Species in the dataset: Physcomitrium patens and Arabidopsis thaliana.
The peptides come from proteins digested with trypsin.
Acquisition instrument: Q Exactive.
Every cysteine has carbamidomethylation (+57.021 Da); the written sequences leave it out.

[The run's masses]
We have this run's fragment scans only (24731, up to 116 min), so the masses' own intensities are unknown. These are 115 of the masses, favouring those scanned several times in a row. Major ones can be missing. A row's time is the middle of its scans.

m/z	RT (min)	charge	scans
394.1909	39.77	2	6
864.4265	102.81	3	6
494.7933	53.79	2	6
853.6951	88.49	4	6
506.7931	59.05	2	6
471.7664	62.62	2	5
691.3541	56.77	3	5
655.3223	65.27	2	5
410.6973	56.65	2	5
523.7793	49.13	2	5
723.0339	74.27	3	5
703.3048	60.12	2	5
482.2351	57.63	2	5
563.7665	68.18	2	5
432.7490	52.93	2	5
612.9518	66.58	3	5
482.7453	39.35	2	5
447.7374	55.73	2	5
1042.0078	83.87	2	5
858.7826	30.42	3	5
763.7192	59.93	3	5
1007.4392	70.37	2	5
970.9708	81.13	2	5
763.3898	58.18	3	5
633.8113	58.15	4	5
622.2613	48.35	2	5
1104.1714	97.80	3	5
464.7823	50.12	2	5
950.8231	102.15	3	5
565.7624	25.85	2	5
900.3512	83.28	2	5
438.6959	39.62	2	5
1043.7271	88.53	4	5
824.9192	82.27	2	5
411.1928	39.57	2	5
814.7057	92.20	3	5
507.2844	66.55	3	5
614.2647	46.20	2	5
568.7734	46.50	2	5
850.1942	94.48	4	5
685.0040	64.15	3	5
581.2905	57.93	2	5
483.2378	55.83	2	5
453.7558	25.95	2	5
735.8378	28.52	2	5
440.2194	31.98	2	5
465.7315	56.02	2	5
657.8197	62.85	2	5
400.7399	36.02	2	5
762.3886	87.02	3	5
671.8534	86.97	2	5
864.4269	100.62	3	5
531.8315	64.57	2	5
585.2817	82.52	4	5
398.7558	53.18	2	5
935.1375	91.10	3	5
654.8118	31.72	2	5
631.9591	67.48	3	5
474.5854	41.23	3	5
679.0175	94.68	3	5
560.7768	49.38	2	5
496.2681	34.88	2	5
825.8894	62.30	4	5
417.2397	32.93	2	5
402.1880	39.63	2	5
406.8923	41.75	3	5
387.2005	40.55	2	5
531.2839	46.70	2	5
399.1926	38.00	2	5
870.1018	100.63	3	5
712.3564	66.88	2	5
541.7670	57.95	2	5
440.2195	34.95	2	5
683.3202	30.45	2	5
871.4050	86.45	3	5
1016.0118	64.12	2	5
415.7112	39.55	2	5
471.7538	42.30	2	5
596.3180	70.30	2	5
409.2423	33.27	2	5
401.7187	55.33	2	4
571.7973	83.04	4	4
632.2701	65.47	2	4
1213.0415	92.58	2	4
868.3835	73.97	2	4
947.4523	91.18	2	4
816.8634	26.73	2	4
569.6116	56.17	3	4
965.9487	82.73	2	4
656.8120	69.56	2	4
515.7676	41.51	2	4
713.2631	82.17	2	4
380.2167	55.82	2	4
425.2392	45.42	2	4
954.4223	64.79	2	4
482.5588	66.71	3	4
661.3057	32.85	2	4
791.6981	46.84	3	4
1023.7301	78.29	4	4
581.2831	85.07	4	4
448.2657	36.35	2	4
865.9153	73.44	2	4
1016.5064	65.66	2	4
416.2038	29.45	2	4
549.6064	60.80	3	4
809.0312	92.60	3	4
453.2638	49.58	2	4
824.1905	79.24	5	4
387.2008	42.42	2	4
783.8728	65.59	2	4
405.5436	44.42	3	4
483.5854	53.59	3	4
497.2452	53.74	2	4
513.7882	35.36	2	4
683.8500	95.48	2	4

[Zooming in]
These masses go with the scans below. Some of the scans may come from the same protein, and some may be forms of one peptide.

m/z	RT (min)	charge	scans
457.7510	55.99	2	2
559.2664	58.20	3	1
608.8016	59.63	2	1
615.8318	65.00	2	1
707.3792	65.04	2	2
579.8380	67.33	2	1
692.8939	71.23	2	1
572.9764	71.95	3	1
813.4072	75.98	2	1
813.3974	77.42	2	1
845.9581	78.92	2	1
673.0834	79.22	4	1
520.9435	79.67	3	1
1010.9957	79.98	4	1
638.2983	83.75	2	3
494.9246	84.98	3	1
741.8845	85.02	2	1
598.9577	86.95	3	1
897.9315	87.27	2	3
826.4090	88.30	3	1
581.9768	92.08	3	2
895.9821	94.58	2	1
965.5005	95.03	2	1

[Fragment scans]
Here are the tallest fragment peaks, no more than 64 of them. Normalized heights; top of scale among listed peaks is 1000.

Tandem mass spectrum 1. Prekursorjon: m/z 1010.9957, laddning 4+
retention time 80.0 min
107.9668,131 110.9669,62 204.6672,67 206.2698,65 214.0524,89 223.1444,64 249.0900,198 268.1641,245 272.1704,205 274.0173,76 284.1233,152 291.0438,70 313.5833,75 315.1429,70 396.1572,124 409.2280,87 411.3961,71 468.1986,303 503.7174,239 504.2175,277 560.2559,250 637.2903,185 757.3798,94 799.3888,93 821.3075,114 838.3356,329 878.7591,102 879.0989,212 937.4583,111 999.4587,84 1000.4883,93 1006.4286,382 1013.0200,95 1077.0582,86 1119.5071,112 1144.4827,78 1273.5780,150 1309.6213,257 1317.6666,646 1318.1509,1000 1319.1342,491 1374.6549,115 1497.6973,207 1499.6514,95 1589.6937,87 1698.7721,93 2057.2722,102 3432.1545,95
Best hit: TM[+15.9949]FVNDNPALATLPGEGAAQN[+0.9840]LVTVGPCAINQPHNHPR at M+2 (60%); else TM[+15.9949]FVNDNPALATLPGEGAAQNLVTVGPCAIN[+0.9840]QPHNHPR at M+2 (15%); else TM[+15.9949]FVNDNPALATLPGEGAAQNLVTVGPCAINQPHNHPR at M+3 (5%)
The extra dalton could be deamidation or an isotope peak.
Source protein: Germin-like protein (LOC112277666, A0A2K1IBF5), if the peptide is right
Matched peaks, assuming the first:
b2	249.0900
int LPG	268.1641
y2	272.1704
int PGE	284.1233
b3	396.1572
y3	409.2280
y6	757.3798
b7-NH3	821.3075
b7	838.3356
y25^3	879.0989
b9	1006.4286
y18^2	1013.0200
b10	1119.5071
b12-H2O	1273.5780
y25-NH3^2	1309.6213
y25^2	1318.1509
y13	1497.6973

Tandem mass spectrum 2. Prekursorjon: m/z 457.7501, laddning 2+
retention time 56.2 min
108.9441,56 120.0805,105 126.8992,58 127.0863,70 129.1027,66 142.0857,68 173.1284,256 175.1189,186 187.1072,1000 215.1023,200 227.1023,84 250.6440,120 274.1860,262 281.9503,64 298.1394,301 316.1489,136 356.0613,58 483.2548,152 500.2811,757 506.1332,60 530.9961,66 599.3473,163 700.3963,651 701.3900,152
Best hit: DVTVPEVR (95%)
Source protein: Large ribosomal subunit protein bL9c (PHYPA_000220, A0A2K1L6Y2)
Matched peaks:
y1	175.1189
a2	187.1072
b2	215.1023
int PE	227.1023
y4^2	250.6440
y2	274.1860
b3-H2O	298.1394
b3	316.1489
y4-NH3	483.2548
y4	500.2811
y5	599.3473
y6	700.3963

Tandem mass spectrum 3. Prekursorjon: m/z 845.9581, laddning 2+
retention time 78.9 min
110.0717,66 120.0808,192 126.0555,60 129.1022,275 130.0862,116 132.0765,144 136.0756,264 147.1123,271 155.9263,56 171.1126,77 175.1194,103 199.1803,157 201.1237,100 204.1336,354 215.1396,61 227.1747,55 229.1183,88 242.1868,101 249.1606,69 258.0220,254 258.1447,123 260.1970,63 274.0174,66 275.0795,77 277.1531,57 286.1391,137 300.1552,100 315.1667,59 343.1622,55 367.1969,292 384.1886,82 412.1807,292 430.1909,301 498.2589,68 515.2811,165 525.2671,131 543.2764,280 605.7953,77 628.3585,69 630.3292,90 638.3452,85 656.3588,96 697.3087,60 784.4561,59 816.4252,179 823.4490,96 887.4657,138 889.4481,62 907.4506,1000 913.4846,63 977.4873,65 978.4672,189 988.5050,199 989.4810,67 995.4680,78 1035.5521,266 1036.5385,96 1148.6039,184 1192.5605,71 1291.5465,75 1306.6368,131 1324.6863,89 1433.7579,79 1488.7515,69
Best hit: SGLGDILKPLNSEYGK (99%)
Source protein: Photosystem II reaction center protein H (psbH, Q6YXN1)
Matched peaks:
y1-H2O	129.1022
y1-NH3	130.0862
Y immonium	136.0756
y1	147.1123
int GL	171.1126
int IL-CO	199.1803
int DI-CO	201.1237
y2	204.1336
int IL	227.1747
int DI	229.1183
int LK	242.1868
b3	258.1447
int LGD	286.1391
b4	315.1667
int GLGD	343.1622
y3	367.1969
b5-H2O	412.1807
b5	430.1909
a6	515.2811
b6-H2O	525.2671
b6	543.2764
b7-H2O	638.3452
b7	656.3588
y6	697.3087
b8	784.4561
y8-H2O	889.4481
y8	907.4506
y9	1035.5521
y13	1433.7579

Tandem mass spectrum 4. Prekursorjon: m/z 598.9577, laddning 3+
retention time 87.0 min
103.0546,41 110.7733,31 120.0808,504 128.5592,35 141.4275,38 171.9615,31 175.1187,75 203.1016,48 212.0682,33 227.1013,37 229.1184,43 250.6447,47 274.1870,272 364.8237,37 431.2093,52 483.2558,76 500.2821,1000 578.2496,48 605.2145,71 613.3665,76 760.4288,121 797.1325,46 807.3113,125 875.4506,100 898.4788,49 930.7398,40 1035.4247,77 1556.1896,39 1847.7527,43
Best hit: TTLDM[+15.9949]NDLDFIPEVR (99%)
Source protein: Germin-like protein (LOC112277666, A0A2K1IBF5)
Matched peaks:
F immonium	120.0808
y1	175.1187
b2	203.1016
int PE	227.1013
int LD	229.1184
y4^2	250.6447
y2	274.1870
b4	431.2093
y4-NH3	483.2558
y4	500.2821
b5	578.2496
y5	613.3665
y6	760.4288
b7	807.3113
y7	875.4506
b9	1035.4247

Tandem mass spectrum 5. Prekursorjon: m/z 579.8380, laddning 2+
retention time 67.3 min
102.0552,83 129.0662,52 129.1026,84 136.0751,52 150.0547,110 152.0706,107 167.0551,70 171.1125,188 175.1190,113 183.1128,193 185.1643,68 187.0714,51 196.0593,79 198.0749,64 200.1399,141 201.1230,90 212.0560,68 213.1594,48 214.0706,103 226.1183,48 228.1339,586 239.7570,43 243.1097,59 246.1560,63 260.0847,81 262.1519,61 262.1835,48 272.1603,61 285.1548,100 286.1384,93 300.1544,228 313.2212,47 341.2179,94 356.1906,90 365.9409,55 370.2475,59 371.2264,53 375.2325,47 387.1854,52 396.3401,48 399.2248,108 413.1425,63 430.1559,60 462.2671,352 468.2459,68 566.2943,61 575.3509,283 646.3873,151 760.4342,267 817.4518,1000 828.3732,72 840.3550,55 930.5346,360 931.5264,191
Best hit: AGVLGNAISISR at M+1 (99%)
Source protein: Large ribosomal subunit protein eL22 (LOC112288714, A0A2K1JSX2)
Matched peaks:
b2	129.0662
int LG	171.1125
y1	175.1190
int IS-H2O	183.1128
int VL-CO	185.1643
a3	200.1399
int IS	201.1230
int VL	213.1594
b3	228.1339
int GNA	243.1097
y2	262.1519
int AIS	272.1603
int LGN	285.1548
a4	313.2212
b4	341.2179
int LGNA	356.1906
y3	375.2325
y4	462.2671
b7-NH3	566.2943
y5	575.3509
y6	646.3873
y7	760.4342
y8	817.4518
y9	930.5346

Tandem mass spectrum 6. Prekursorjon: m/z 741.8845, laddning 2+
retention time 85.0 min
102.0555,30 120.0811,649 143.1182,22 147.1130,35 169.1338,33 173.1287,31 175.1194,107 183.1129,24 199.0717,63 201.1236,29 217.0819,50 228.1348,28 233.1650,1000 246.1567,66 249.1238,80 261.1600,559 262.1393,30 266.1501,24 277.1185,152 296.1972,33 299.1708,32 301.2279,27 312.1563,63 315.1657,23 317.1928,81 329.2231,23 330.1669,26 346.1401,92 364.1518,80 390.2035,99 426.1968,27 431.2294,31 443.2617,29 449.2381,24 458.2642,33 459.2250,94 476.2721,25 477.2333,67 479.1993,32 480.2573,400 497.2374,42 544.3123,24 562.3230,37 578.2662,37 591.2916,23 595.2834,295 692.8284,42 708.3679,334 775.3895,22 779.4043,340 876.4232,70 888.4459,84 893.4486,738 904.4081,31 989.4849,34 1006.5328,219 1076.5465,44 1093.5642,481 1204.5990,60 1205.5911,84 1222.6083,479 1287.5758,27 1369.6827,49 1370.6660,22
Best hit: LFESLNALDYAAR (99%)
Source protein: Uncharacterized protein (LOC112282949, A9S1E8)
Matched peaks:
E immonium	102.0555
F immonium	120.0811
int SL-CO	173.1287
y1	175.1194
int SL-H2O	183.1129
int ES-H2O	199.0717
int SL	201.1236
int ES	217.0819
int LN	228.1348
a2	233.1650
y2	246.1567
int FE-CO	249.1238
b2	261.1600
int FE	277.1185
int LNA	299.1708
int ESL-H2O	312.1563
int SLN	315.1657
y3	317.1928
int ESL	330.1669
int FES-H2O	346.1401
int FES	364.1518
b3	390.2035
a4	449.2381
b4-H2O	459.2250
b4	477.2333
y4	480.2573
y5	595.2834
y6	708.3679
y7	779.4043
y8-NH3	876.4232
y8	893.4486
y9	1006.5328
y10-NH3	1076.5465
y10	1093.5642
y11-H2O	1204.5990
y11-NH3	1205.5911
y11	1222.6083
y12	1369.6827

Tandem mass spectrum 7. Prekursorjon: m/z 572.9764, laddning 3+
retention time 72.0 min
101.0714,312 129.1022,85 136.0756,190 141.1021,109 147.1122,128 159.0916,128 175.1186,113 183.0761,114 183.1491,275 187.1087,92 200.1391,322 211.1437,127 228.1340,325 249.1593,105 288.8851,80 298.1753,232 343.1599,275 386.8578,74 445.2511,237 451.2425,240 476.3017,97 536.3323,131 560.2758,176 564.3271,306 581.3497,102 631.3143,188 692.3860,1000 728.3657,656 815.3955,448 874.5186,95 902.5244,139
Best hit: RFFIQPLSPADAAQR (99%)
Source protein: Uncharacterized protein (LOC112282949, A9S1E8)
Matched peaks:
Q immonium	101.0714
y1	175.1186
int PL-CO	183.1491
int PL	211.1437
int PLS	298.1753
y4	445.2511
b3	451.2425
a4	536.3323
y5	560.2758
b4	564.3271
y6	631.3143
b5	692.3860
y7	728.3657
y8	815.3955
b7	902.5244

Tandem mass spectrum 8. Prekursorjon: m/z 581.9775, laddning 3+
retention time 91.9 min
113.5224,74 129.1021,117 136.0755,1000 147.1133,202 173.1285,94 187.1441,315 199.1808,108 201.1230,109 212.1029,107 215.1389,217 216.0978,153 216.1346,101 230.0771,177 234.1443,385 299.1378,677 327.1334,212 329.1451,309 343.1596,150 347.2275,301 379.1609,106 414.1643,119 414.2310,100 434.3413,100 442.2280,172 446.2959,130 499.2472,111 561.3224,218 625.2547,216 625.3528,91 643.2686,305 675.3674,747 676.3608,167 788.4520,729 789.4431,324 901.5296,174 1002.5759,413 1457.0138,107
Best hit: YYSQTVTLLNDVLSK (99%)
Source protein: Uncharacterized protein (LOC112282949, A9S1E8)
Matched peaks:
y1-H2O	129.1021
Y immonium	136.0755
y1	147.1133
int TV-CO	173.1285
int TV	201.1230
y4-NH3^2	215.1389
int SQ	216.0978
y2-H2O	216.1346
int ND	230.0771
y2	234.1443
a2	299.1378
b2	327.1334
int NDV	329.1451
int LND	343.1596
y3	347.2275
int YSQ	379.1609
b3	414.1643
int LNDV	442.2280
y4	446.2959
y5	561.3224
b5-H2O	625.2547
b5	643.2686
y6	675.3674
y7	788.4520
y8	901.5296
y9	1002.5759

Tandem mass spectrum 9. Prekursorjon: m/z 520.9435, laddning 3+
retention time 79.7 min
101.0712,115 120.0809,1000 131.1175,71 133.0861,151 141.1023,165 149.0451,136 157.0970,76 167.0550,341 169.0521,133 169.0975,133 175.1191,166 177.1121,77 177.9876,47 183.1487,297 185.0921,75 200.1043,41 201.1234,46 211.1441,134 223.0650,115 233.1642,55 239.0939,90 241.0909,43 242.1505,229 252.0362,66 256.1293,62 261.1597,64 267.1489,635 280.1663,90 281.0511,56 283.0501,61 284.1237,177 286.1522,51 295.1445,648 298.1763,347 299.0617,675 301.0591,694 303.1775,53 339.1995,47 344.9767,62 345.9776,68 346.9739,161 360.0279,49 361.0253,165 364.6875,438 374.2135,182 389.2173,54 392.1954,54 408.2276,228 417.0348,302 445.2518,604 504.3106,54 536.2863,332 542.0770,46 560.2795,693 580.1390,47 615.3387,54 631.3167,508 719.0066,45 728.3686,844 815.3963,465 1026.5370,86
Against scan 7, the neutral mass is about 156.10 Da lighter. The peaks in common include scan 7's y1, y4, y5, y6, y7 and y8. Moved by the same mass: scan 7's b3 to 295.1445 (b2 here), b4 to 408.2276 (b3 here), b5 to 536.2863 (b4 here).
Best hit: FFIQPLSPADAAQR (99%)
Source protein: Uncharacterized protein (LOC112282949, A9S1E8)
Matched peaks:
Q immonium	101.0712
F immonium	120.0809
int PA-CO	141.1023
int SP-CO	157.0970
int PA	169.0975
y1	175.1191
int PL-CO	183.1487
int SP	185.0921
int AQ	200.1043
int LS	201.1234
int PL	211.1441
int FI-CO	233.1642
int IQ	242.1505
int SPA	256.1293
int FI	261.1597
a2	267.1489
int PLS-H2O	280.1663
int PAD	284.1237
y2-NH3	286.1522
b2	295.1445
int PLS	298.1763
y2	303.1775
y7^2	364.6875
y3	374.2135
int FIQ	389.2173
b3	408.2276
y4	445.2518
b4	536.2863
y5	560.2795
y6	631.3167
y7	728.3686
y8	815.3963

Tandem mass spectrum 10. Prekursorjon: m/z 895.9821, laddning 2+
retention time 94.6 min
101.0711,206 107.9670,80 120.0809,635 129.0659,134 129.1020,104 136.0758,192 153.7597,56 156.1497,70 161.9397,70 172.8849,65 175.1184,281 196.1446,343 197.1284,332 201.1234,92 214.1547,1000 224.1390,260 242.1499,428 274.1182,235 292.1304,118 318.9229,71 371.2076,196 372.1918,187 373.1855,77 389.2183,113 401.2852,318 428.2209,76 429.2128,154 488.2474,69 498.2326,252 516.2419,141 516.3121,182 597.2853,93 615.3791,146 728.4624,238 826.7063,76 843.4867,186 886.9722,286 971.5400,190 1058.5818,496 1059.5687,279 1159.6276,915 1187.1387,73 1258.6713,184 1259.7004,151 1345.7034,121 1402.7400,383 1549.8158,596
Best hit: QIFGSVTSQDIVDIIR (99%)
Source protein: Large ribosomal subunit protein bL9c (PHYPA_000220, A0A2K1L6Y2)
Matched peaks:
a1	101.0711
F immonium	120.0809
y1	175.1184
int VT	201.1234
a2	214.1547
b2-H2O	224.1390
b2	242.1499
int FGS-H2O	274.1182
int FGS	292.1304
b3-H2O	371.2076
b3-NH3	372.1918
b3	389.2183
y3	401.2852
b4-NH3	429.2128
b5-NH3	516.2419
y4	516.3121
y5	615.3791
y6	728.4624
y7	843.4867
prec-H2O^2	886.9722
y8	971.5400
y9	1058.5818
y10	1159.6276
y13	1402.7400
y14	1549.8158

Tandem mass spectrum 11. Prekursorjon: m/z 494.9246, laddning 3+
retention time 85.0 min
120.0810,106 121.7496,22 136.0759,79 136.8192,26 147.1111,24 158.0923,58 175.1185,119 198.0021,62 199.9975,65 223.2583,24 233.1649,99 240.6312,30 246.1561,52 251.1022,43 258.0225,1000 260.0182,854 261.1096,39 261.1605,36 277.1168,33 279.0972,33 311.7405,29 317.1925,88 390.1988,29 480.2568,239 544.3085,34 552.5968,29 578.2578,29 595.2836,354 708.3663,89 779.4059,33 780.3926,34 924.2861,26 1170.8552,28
The same neutral mass as scan 6, at another charge and at about the same time. The peaks in common include scan 6's b3, y1, y2, y3, y4, y5, y6 and y7.
Best hit: LFESLNALDYAAR (99%)
Source protein: Uncharacterized protein (LOC112282949, A9S1E8)
Matched peaks:
F immonium	120.0810
Y immonium	136.0759
y1-NH3	158.0923
y1	175.1185
a2	233.1649
y4^2	240.6312
y2	246.1561
b2	261.1605
y3	317.1925
b3	390.1988
y4	480.2568
y5-NH3	578.2578
y5	595.2836
y6	708.3663
y7	779.4059

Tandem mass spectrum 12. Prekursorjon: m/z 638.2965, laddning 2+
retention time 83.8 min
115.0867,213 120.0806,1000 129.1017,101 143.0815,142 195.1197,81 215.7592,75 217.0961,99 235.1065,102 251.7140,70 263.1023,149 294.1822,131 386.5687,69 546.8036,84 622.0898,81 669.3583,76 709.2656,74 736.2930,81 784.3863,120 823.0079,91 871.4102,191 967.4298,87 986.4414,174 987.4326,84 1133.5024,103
Best hit: AAFDSN[+0.9840]DFIFK (99%)
Source protein: Germin-like protein (LOC112277666, A0A2K1IBF5)
Matched peaks:
a2	115.0867
F immonium	120.0806
y1-H2O	129.1017
b2	143.0815
int FD-CO	235.1065
int FD	263.1023
y2	294.1822
y5	669.3583
y6	784.3863
y7	871.4102
y8	986.4414
y9	1133.5024

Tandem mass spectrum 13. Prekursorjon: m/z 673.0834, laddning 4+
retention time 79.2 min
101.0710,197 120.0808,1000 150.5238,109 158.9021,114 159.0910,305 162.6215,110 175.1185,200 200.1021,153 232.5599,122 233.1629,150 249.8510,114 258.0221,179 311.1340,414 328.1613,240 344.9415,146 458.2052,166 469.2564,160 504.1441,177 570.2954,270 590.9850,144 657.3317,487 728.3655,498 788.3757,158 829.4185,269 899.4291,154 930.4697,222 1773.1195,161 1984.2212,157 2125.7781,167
Best hit: QAQFIASFPNRDPGTQTTASTFFR at M+1 (70%); else QAQFIASFPN[+0.9840]RDPGTQTTASTFFR (15%)
The extra dalton could be deamidation or an isotope peak.
Source protein: Germin-like protein (LOC112277666, A0A2K1IBF5)
Matched peaks, assuming the first:
a1	101.0710
F immonium	120.0808
y1	175.1185
b2	200.1021
b3-NH3	311.1340
b3	328.1613
b4-NH3	458.2052
y3	469.2564
y4	570.2954
y5	657.3317
y6	728.3655
y7	829.4185
y8	930.4697

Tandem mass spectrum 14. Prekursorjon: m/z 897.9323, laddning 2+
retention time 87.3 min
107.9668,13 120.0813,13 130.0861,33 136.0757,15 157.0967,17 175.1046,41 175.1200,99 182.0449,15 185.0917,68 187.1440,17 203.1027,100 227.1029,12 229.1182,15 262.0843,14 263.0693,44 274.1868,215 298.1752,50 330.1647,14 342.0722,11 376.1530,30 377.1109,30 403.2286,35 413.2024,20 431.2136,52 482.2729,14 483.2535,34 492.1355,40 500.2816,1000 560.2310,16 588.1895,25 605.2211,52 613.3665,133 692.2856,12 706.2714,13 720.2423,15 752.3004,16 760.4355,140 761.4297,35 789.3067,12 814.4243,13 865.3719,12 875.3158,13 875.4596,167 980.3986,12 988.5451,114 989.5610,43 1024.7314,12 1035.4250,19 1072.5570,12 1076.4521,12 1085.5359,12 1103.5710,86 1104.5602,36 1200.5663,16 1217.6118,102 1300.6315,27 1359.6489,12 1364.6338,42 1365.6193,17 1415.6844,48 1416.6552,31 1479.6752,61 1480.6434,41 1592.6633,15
Same neutral mass as scan 4, in a different charge state and at about the same time. Recurring here: scan 4's b4, b9, y1, y2, y4, y5, y6 and y7.
Best hit: TTLDM[+15.9949]NDLDFIPEVR (99%)
Source protein: Germin-like protein (LOC112277666, A0A2K1IBF5)
Matched peaks:
F immonium	120.0813
a2	175.1046
y1	175.1200
b2-H2O	185.0917
b2	203.1027
int PE	227.1029
int LD	229.1182
int M[+15.9949]N	262.0843
int DM[+15.9949]	263.0693
y2	274.1868
b3-H2O	298.1752
int TLD	330.1647
int LDM[+15.9949]	376.1530
int DM[+15.9949]N	377.1109
y3	403.2286
b4-H2O	413.2024
b4	431.2136
y4-H2O	482.2729
y4-NH3	483.2535
int DM[+15.9949]ND	492.1355
y4	500.2816
b5-H2O	560.2310
y5	613.3665
b6	692.2856
y6	760.4355
b7-H2O	789.3067
y7	875.4596
y8	988.5451
b9	1035.4250
y9	1103.5710
y10	1217.6118
y12-CH4SO	1415.6844
y12	1479.6752

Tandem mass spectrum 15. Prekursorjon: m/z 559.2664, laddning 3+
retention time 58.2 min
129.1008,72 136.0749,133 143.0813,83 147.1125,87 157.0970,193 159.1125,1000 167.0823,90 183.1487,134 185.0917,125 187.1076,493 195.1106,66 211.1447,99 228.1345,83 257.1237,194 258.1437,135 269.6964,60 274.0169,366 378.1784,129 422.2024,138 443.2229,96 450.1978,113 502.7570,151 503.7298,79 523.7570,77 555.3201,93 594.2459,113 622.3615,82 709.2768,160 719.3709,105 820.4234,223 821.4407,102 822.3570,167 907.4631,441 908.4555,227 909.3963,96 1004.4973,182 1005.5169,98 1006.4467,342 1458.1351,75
Best hit: SVAANLNPSLDSECAK (99%)
Source protein: Germin-like protein (LOC112277666, A0A2K1IBF5)
Matched peaks:
y1-H2O	129.1008
int AA	143.0813
y1	147.1125
int PS-CO	157.0970
a2	159.1125
int PS-H2O	167.0823
int PS	185.0917
b2	187.1076
int NL	228.1345
int AAN	257.1237
b3	258.1437
y3	378.1784
b5	443.2229
y9^2	503.7298
y5	594.2459
y6	709.2768
y7	822.3570
y8	909.3963
y9	1006.4467

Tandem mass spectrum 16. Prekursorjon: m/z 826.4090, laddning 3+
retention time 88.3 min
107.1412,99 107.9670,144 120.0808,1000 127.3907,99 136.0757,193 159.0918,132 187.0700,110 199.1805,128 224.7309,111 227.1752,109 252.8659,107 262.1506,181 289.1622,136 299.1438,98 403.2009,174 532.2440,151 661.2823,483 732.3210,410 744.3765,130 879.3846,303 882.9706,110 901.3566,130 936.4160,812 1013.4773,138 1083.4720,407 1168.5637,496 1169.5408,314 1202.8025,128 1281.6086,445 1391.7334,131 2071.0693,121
Best hit: ATEISHITEGELLFGFAEENGGR (90%)
Source protein: Germin-like protein (LOC112277666, A0A2K1IBF5)
Matched peaks:
F immonium	120.0808
int EG	187.0700
int LL-CO	199.1805
int LL	227.1752
y3	289.1622
y4	403.2009
y5	532.2440
y6	661.2823
y7	732.3210
y8	879.3846
y9	936.4160
y10	1083.4720
b12	1281.6086

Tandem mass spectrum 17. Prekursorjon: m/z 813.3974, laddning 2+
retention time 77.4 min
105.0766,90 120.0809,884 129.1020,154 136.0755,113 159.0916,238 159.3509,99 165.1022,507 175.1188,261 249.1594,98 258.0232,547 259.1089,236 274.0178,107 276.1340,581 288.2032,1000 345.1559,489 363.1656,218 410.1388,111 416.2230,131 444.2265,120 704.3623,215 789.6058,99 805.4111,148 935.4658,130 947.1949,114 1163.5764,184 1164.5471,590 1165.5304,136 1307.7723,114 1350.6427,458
Best hit: FQSVTEETPFGN[+0.9840]LR (99%)
Source protein: Germin-like protein (LOC112277666, A0A2K1IBF5)
Matched peaks:
F immonium	120.0809
y1	175.1188
b2-NH3	259.1089
b2	276.1340
y2	288.2032
b3-H2O	345.1559
b3	363.1656
b4-H2O	444.2265
y6	704.3623
y7	805.4111
y10	1164.5471
y12	1350.6427

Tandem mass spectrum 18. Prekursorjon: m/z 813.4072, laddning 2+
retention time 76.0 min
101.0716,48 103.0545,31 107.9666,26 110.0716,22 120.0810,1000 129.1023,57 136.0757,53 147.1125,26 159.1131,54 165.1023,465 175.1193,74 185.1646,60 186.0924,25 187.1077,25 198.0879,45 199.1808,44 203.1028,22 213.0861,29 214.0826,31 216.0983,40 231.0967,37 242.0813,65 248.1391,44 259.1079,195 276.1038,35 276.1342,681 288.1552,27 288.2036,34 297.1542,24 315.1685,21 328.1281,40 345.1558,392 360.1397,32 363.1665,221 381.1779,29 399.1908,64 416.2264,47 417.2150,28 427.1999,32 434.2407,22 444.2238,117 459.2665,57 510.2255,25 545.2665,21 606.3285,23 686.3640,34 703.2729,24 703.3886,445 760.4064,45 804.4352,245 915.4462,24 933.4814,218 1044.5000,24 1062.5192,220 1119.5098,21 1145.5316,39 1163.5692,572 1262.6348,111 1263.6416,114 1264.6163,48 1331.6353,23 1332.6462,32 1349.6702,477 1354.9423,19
Best hit: FQSVTEETPFGNLR at M+1 (99%)
Source protein: Germin-like protein (LOC112277666, A0A2K1IBF5)
Matched peaks:
Q immonium	101.0716
F immonium	120.0810
int SV-CO	159.1131
y1	175.1193
int SV	187.1077
int QS-H2O	198.0879
int TE-CO	203.1028
int TE-H2O	213.0861
int QS	216.0983
int TE	231.0967
a2	248.1391
b2-NH3	259.1079
b2	276.1342
int SVT	288.1552
y2	288.2036
int QSV-H2O	297.1542
int QSV	315.1685
b3-H2O	345.1558
int TEE	360.1397
b3	363.1665
b4-H2O	444.2238
y4	459.2665
b5-H2O	545.2665
y5	606.3285
y6-NH3	686.3640
y6	703.3886
y7	804.4352
y8	933.4814
y9-H2O	1044.5000
y9	1062.5192
y10	1163.5692
y11	1262.6348
y11+i	1263.6416
y12-NH3	1332.6462
y12	1349.6702

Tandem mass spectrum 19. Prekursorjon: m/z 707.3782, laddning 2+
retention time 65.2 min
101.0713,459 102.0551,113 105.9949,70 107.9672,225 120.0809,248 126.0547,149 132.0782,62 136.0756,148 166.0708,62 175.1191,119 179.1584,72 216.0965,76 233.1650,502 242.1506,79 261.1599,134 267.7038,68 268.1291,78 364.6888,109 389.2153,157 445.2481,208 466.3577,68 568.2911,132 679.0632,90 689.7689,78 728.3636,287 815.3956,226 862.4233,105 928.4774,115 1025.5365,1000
Against scan 9, the neutral mass is about 147.07 Da lighter. Shared peaks include that scan's y1, y4, y7, y7^2 and y8. Moved by the same mass: scan 9's b3 to 261.1599 (b2 here), b4 to 389.2153 (b3 here).
Best hit: FIQPLSPADAAQR (99%)
Source protein: Uncharacterized protein (LOC112282949, A9S1E8)
Matched peaks:
Q immonium	101.0713
F immonium	120.0809
y1	175.1191
a2	233.1650
int IQ	242.1506
b2	261.1599
y7^2	364.6888
b3	389.2153
y4	445.2481
y11-H2O^2	568.2911
y7	728.3636
y8	815.3956
y9	928.4774
y10	1025.5365

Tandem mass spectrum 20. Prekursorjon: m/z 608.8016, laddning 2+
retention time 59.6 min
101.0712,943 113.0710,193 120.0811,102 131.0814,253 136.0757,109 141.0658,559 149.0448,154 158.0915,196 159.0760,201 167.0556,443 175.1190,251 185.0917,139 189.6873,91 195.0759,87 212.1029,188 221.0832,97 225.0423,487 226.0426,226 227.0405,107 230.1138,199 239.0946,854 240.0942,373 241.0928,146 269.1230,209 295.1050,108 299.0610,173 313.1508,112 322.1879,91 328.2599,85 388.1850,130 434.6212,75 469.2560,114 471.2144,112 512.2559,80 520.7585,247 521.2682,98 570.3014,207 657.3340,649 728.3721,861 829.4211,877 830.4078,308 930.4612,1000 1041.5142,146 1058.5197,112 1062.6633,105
Best hit: GTQTTASTFFR (99%)
Source protein: Germin-like protein (LOC112277666, A0A2K1IBF5)
Matched peaks:
Q immonium	101.0712
F immonium	120.0811
a2	131.0814
b2-H2O	141.0658
y1-NH3	158.0915
b2	159.0760
y1	175.1190
int TQ-H2O	212.1029
int TQ	230.1138
b3-H2O	269.1230
y2	322.1879
b4	388.1850
y3	469.2560
b5-H2O	471.2144
y9-H2O^2	520.7585
y4	570.3014
y5	657.3340
y6	728.3721
y7	829.4211
y8	930.4612
y9	1058.5197

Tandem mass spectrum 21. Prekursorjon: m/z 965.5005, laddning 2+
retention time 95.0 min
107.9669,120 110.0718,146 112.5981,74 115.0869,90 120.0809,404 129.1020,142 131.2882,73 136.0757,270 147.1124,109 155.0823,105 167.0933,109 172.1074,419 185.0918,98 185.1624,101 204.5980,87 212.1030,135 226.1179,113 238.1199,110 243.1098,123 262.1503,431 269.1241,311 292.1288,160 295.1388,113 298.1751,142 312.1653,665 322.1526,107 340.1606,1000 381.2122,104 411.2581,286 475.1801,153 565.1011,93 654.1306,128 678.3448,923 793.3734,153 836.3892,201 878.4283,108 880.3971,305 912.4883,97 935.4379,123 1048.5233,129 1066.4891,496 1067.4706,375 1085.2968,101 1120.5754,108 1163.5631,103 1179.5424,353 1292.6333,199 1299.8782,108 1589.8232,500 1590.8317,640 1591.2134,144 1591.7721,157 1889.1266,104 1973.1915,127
Best hit: GGPGAPSLLIWSDPEASFK at M+1 (99%)
Source protein: Leucine-rich repeat-containing N-terminal plant-type domain-containing protein (LOC112273894, A0A7I4CB87)
Matched peaks:
F immonium	120.0809
y1-H2O	129.1020
y1	147.1124
b3	212.1030
int PGA	226.1179
b4	269.1241
int PSL	298.1751
a5	312.1653
b5-H2O	322.1526
b5	340.1606
y3	381.2122
int PSLL	411.2581
y6	678.3448
y7	793.3734
y8	880.3971
y9	1066.4891
y14	1589.8232
y14+i	1590.8317

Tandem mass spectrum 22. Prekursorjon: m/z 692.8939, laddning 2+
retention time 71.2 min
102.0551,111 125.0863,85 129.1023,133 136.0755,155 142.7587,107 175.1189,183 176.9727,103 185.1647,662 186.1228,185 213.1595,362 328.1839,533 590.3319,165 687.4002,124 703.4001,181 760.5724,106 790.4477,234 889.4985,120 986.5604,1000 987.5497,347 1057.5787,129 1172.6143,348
Best hit: LVDAPVSIVTGASR (99%)
Source protein: 3-oxoacyl-[acyl-carrier-protein] reductase (LOC112295544, A0A2K1J1R5)
Matched peaks:
y1	175.1189
a2	185.1647
b2	213.1595
b3	328.1839
y6	590.3319
y7	703.4001
y8	790.4477
y9	889.4985
y10	986.5604
y12	1172.6143

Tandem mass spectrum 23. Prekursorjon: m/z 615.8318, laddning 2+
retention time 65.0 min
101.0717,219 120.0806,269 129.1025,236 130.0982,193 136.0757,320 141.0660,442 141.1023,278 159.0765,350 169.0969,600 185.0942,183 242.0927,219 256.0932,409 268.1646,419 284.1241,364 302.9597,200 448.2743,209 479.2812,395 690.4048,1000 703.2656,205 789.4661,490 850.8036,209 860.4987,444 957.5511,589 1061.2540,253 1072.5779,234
Best hit: ASDPAVLETLSK (99%)
Source protein: Uncharacterized protein (LOC112295984, A0A7I4BN30)
Matched peaks:
y1-H2O	129.1025
b2-H2O	141.0660
int PA-CO	141.1023
b2	159.0765
int PA	169.0969
b3-H2O	256.0932
int PAV	268.1646
int DPA	284.1241
y4	448.2743
y9^2	479.2812
y6	690.4048
y7	789.4661
y8	860.4987
y9	957.5511
y10	1072.5779

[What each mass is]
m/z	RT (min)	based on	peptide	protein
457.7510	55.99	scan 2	DVTVPEVR	Large ribosomal subunit protein bL9c (A0A2K1L6Y2)
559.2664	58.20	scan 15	SVAANLNPSLDSECAK	Germin-like protein (A0A2K1IBF5)
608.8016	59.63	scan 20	GTQTTASTFFR	Germin-like protein (A0A2K1IBF5)
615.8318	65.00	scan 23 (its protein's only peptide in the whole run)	ASDPAVLETLSK	Uncharacterized protein (A0A7I4BN30) (rests on one peptide)
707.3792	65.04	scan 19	FIQPLSPADAAQR	Uncharacterized protein (A9S1E8)
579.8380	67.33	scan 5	AGVLGNAISISR at M+1	Large ribosomal subunit protein eL22 (A0A2K1JSX2)
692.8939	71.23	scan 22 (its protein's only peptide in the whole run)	LVDAPVSIVTGASR	3-oxoacyl-[acyl-carrier-protein] reductase (A0A2K1J1R5) (rests on one peptide)
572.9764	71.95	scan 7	RFFIQPLSPADAAQR	Uncharacterized protein (A9S1E8)
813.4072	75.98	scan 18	FQSVTEETPFGNLR at M+1	Germin-like protein (A0A2K1IBF5)
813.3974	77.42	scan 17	FQSVTEETPFGN[+0.9840]LR	Germin-like protein (A0A2K1IBF5)
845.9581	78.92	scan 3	SGLGDILKPLNSEYGK	psbH
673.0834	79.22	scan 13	QAQFIASFPNRDPGTQTTASTFFR at M+1 (uncertain)	Germin-like protein (A0A2K1IBF5)
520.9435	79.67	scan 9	FFIQPLSPADAAQR	Uncharacterized protein (A9S1E8)
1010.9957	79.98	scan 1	TM[+15.9949]FVNDNPALATLPGEGAAQN[+0.9840]LVTVGPCAINQPHNHPR at M+2 (uncertain)	Germin-like protein (A0A2K1IBF5), if the peptide is right
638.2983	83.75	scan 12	AAFDSN[+0.9840]DFIFK	Germin-like protein (A0A2K1IBF5)
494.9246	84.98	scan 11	LFESLNALDYAAR	Uncharacterized protein (A9S1E8)
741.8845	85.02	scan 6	LFESLNALDYAAR	Uncharacterized protein (A9S1E8)
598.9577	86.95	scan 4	TTLDM[+15.9949]NDLDFIPEVR	Germin-like protein (A0A2K1IBF5)
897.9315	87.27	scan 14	TTLDM[+15.9949]NDLDFIPEVR	Germin-like protein (A0A2K1IBF5)
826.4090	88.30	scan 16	ATEISHITEGELLFGFAEENGGR	Germin-like protein (A0A2K1IBF5)
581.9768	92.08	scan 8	YYSQTVTLLNDVLSK	Uncharacterized protein (A9S1E8)
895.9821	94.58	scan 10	QIFGSVTSQDIVDIIR	Large ribosomal subunit protein bL9c (A0A2K1L6Y2)
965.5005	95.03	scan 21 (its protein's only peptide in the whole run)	GGPGAPSLLIWSDPEASFK at M+1	Leucine-rich repeat-containing N-terminal plant-type domain-containing protein (A0A7I4CB87) (rests on one peptide)

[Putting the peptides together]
- Scans 2 and 10: 2 peptides of Large ribosomal subunit protein bL9c (PHYPA_000220, A0A2K1L6Y2). These scans cover residues 147-162 and 173-180 of its 206 residues.
- Scans 4, 12, 13, 14, 15, 16, 17, 18 and 20: 7 peptides of Germin-like protein (LOC112277666, A0A2K1IBF5). These scans cover residues 24-38, 41-65, 104-126, 156-179 and 202-217 of its 223 residues. Scan 1 may belong here too.
- Scans 6, 7, 8, 9, 11 and 19: 5 peptides of Uncharacterized protein (LOC112282949, A9S1E8). These scans cover residues 120-134, 194-206 and 216-230 of its 232 residues.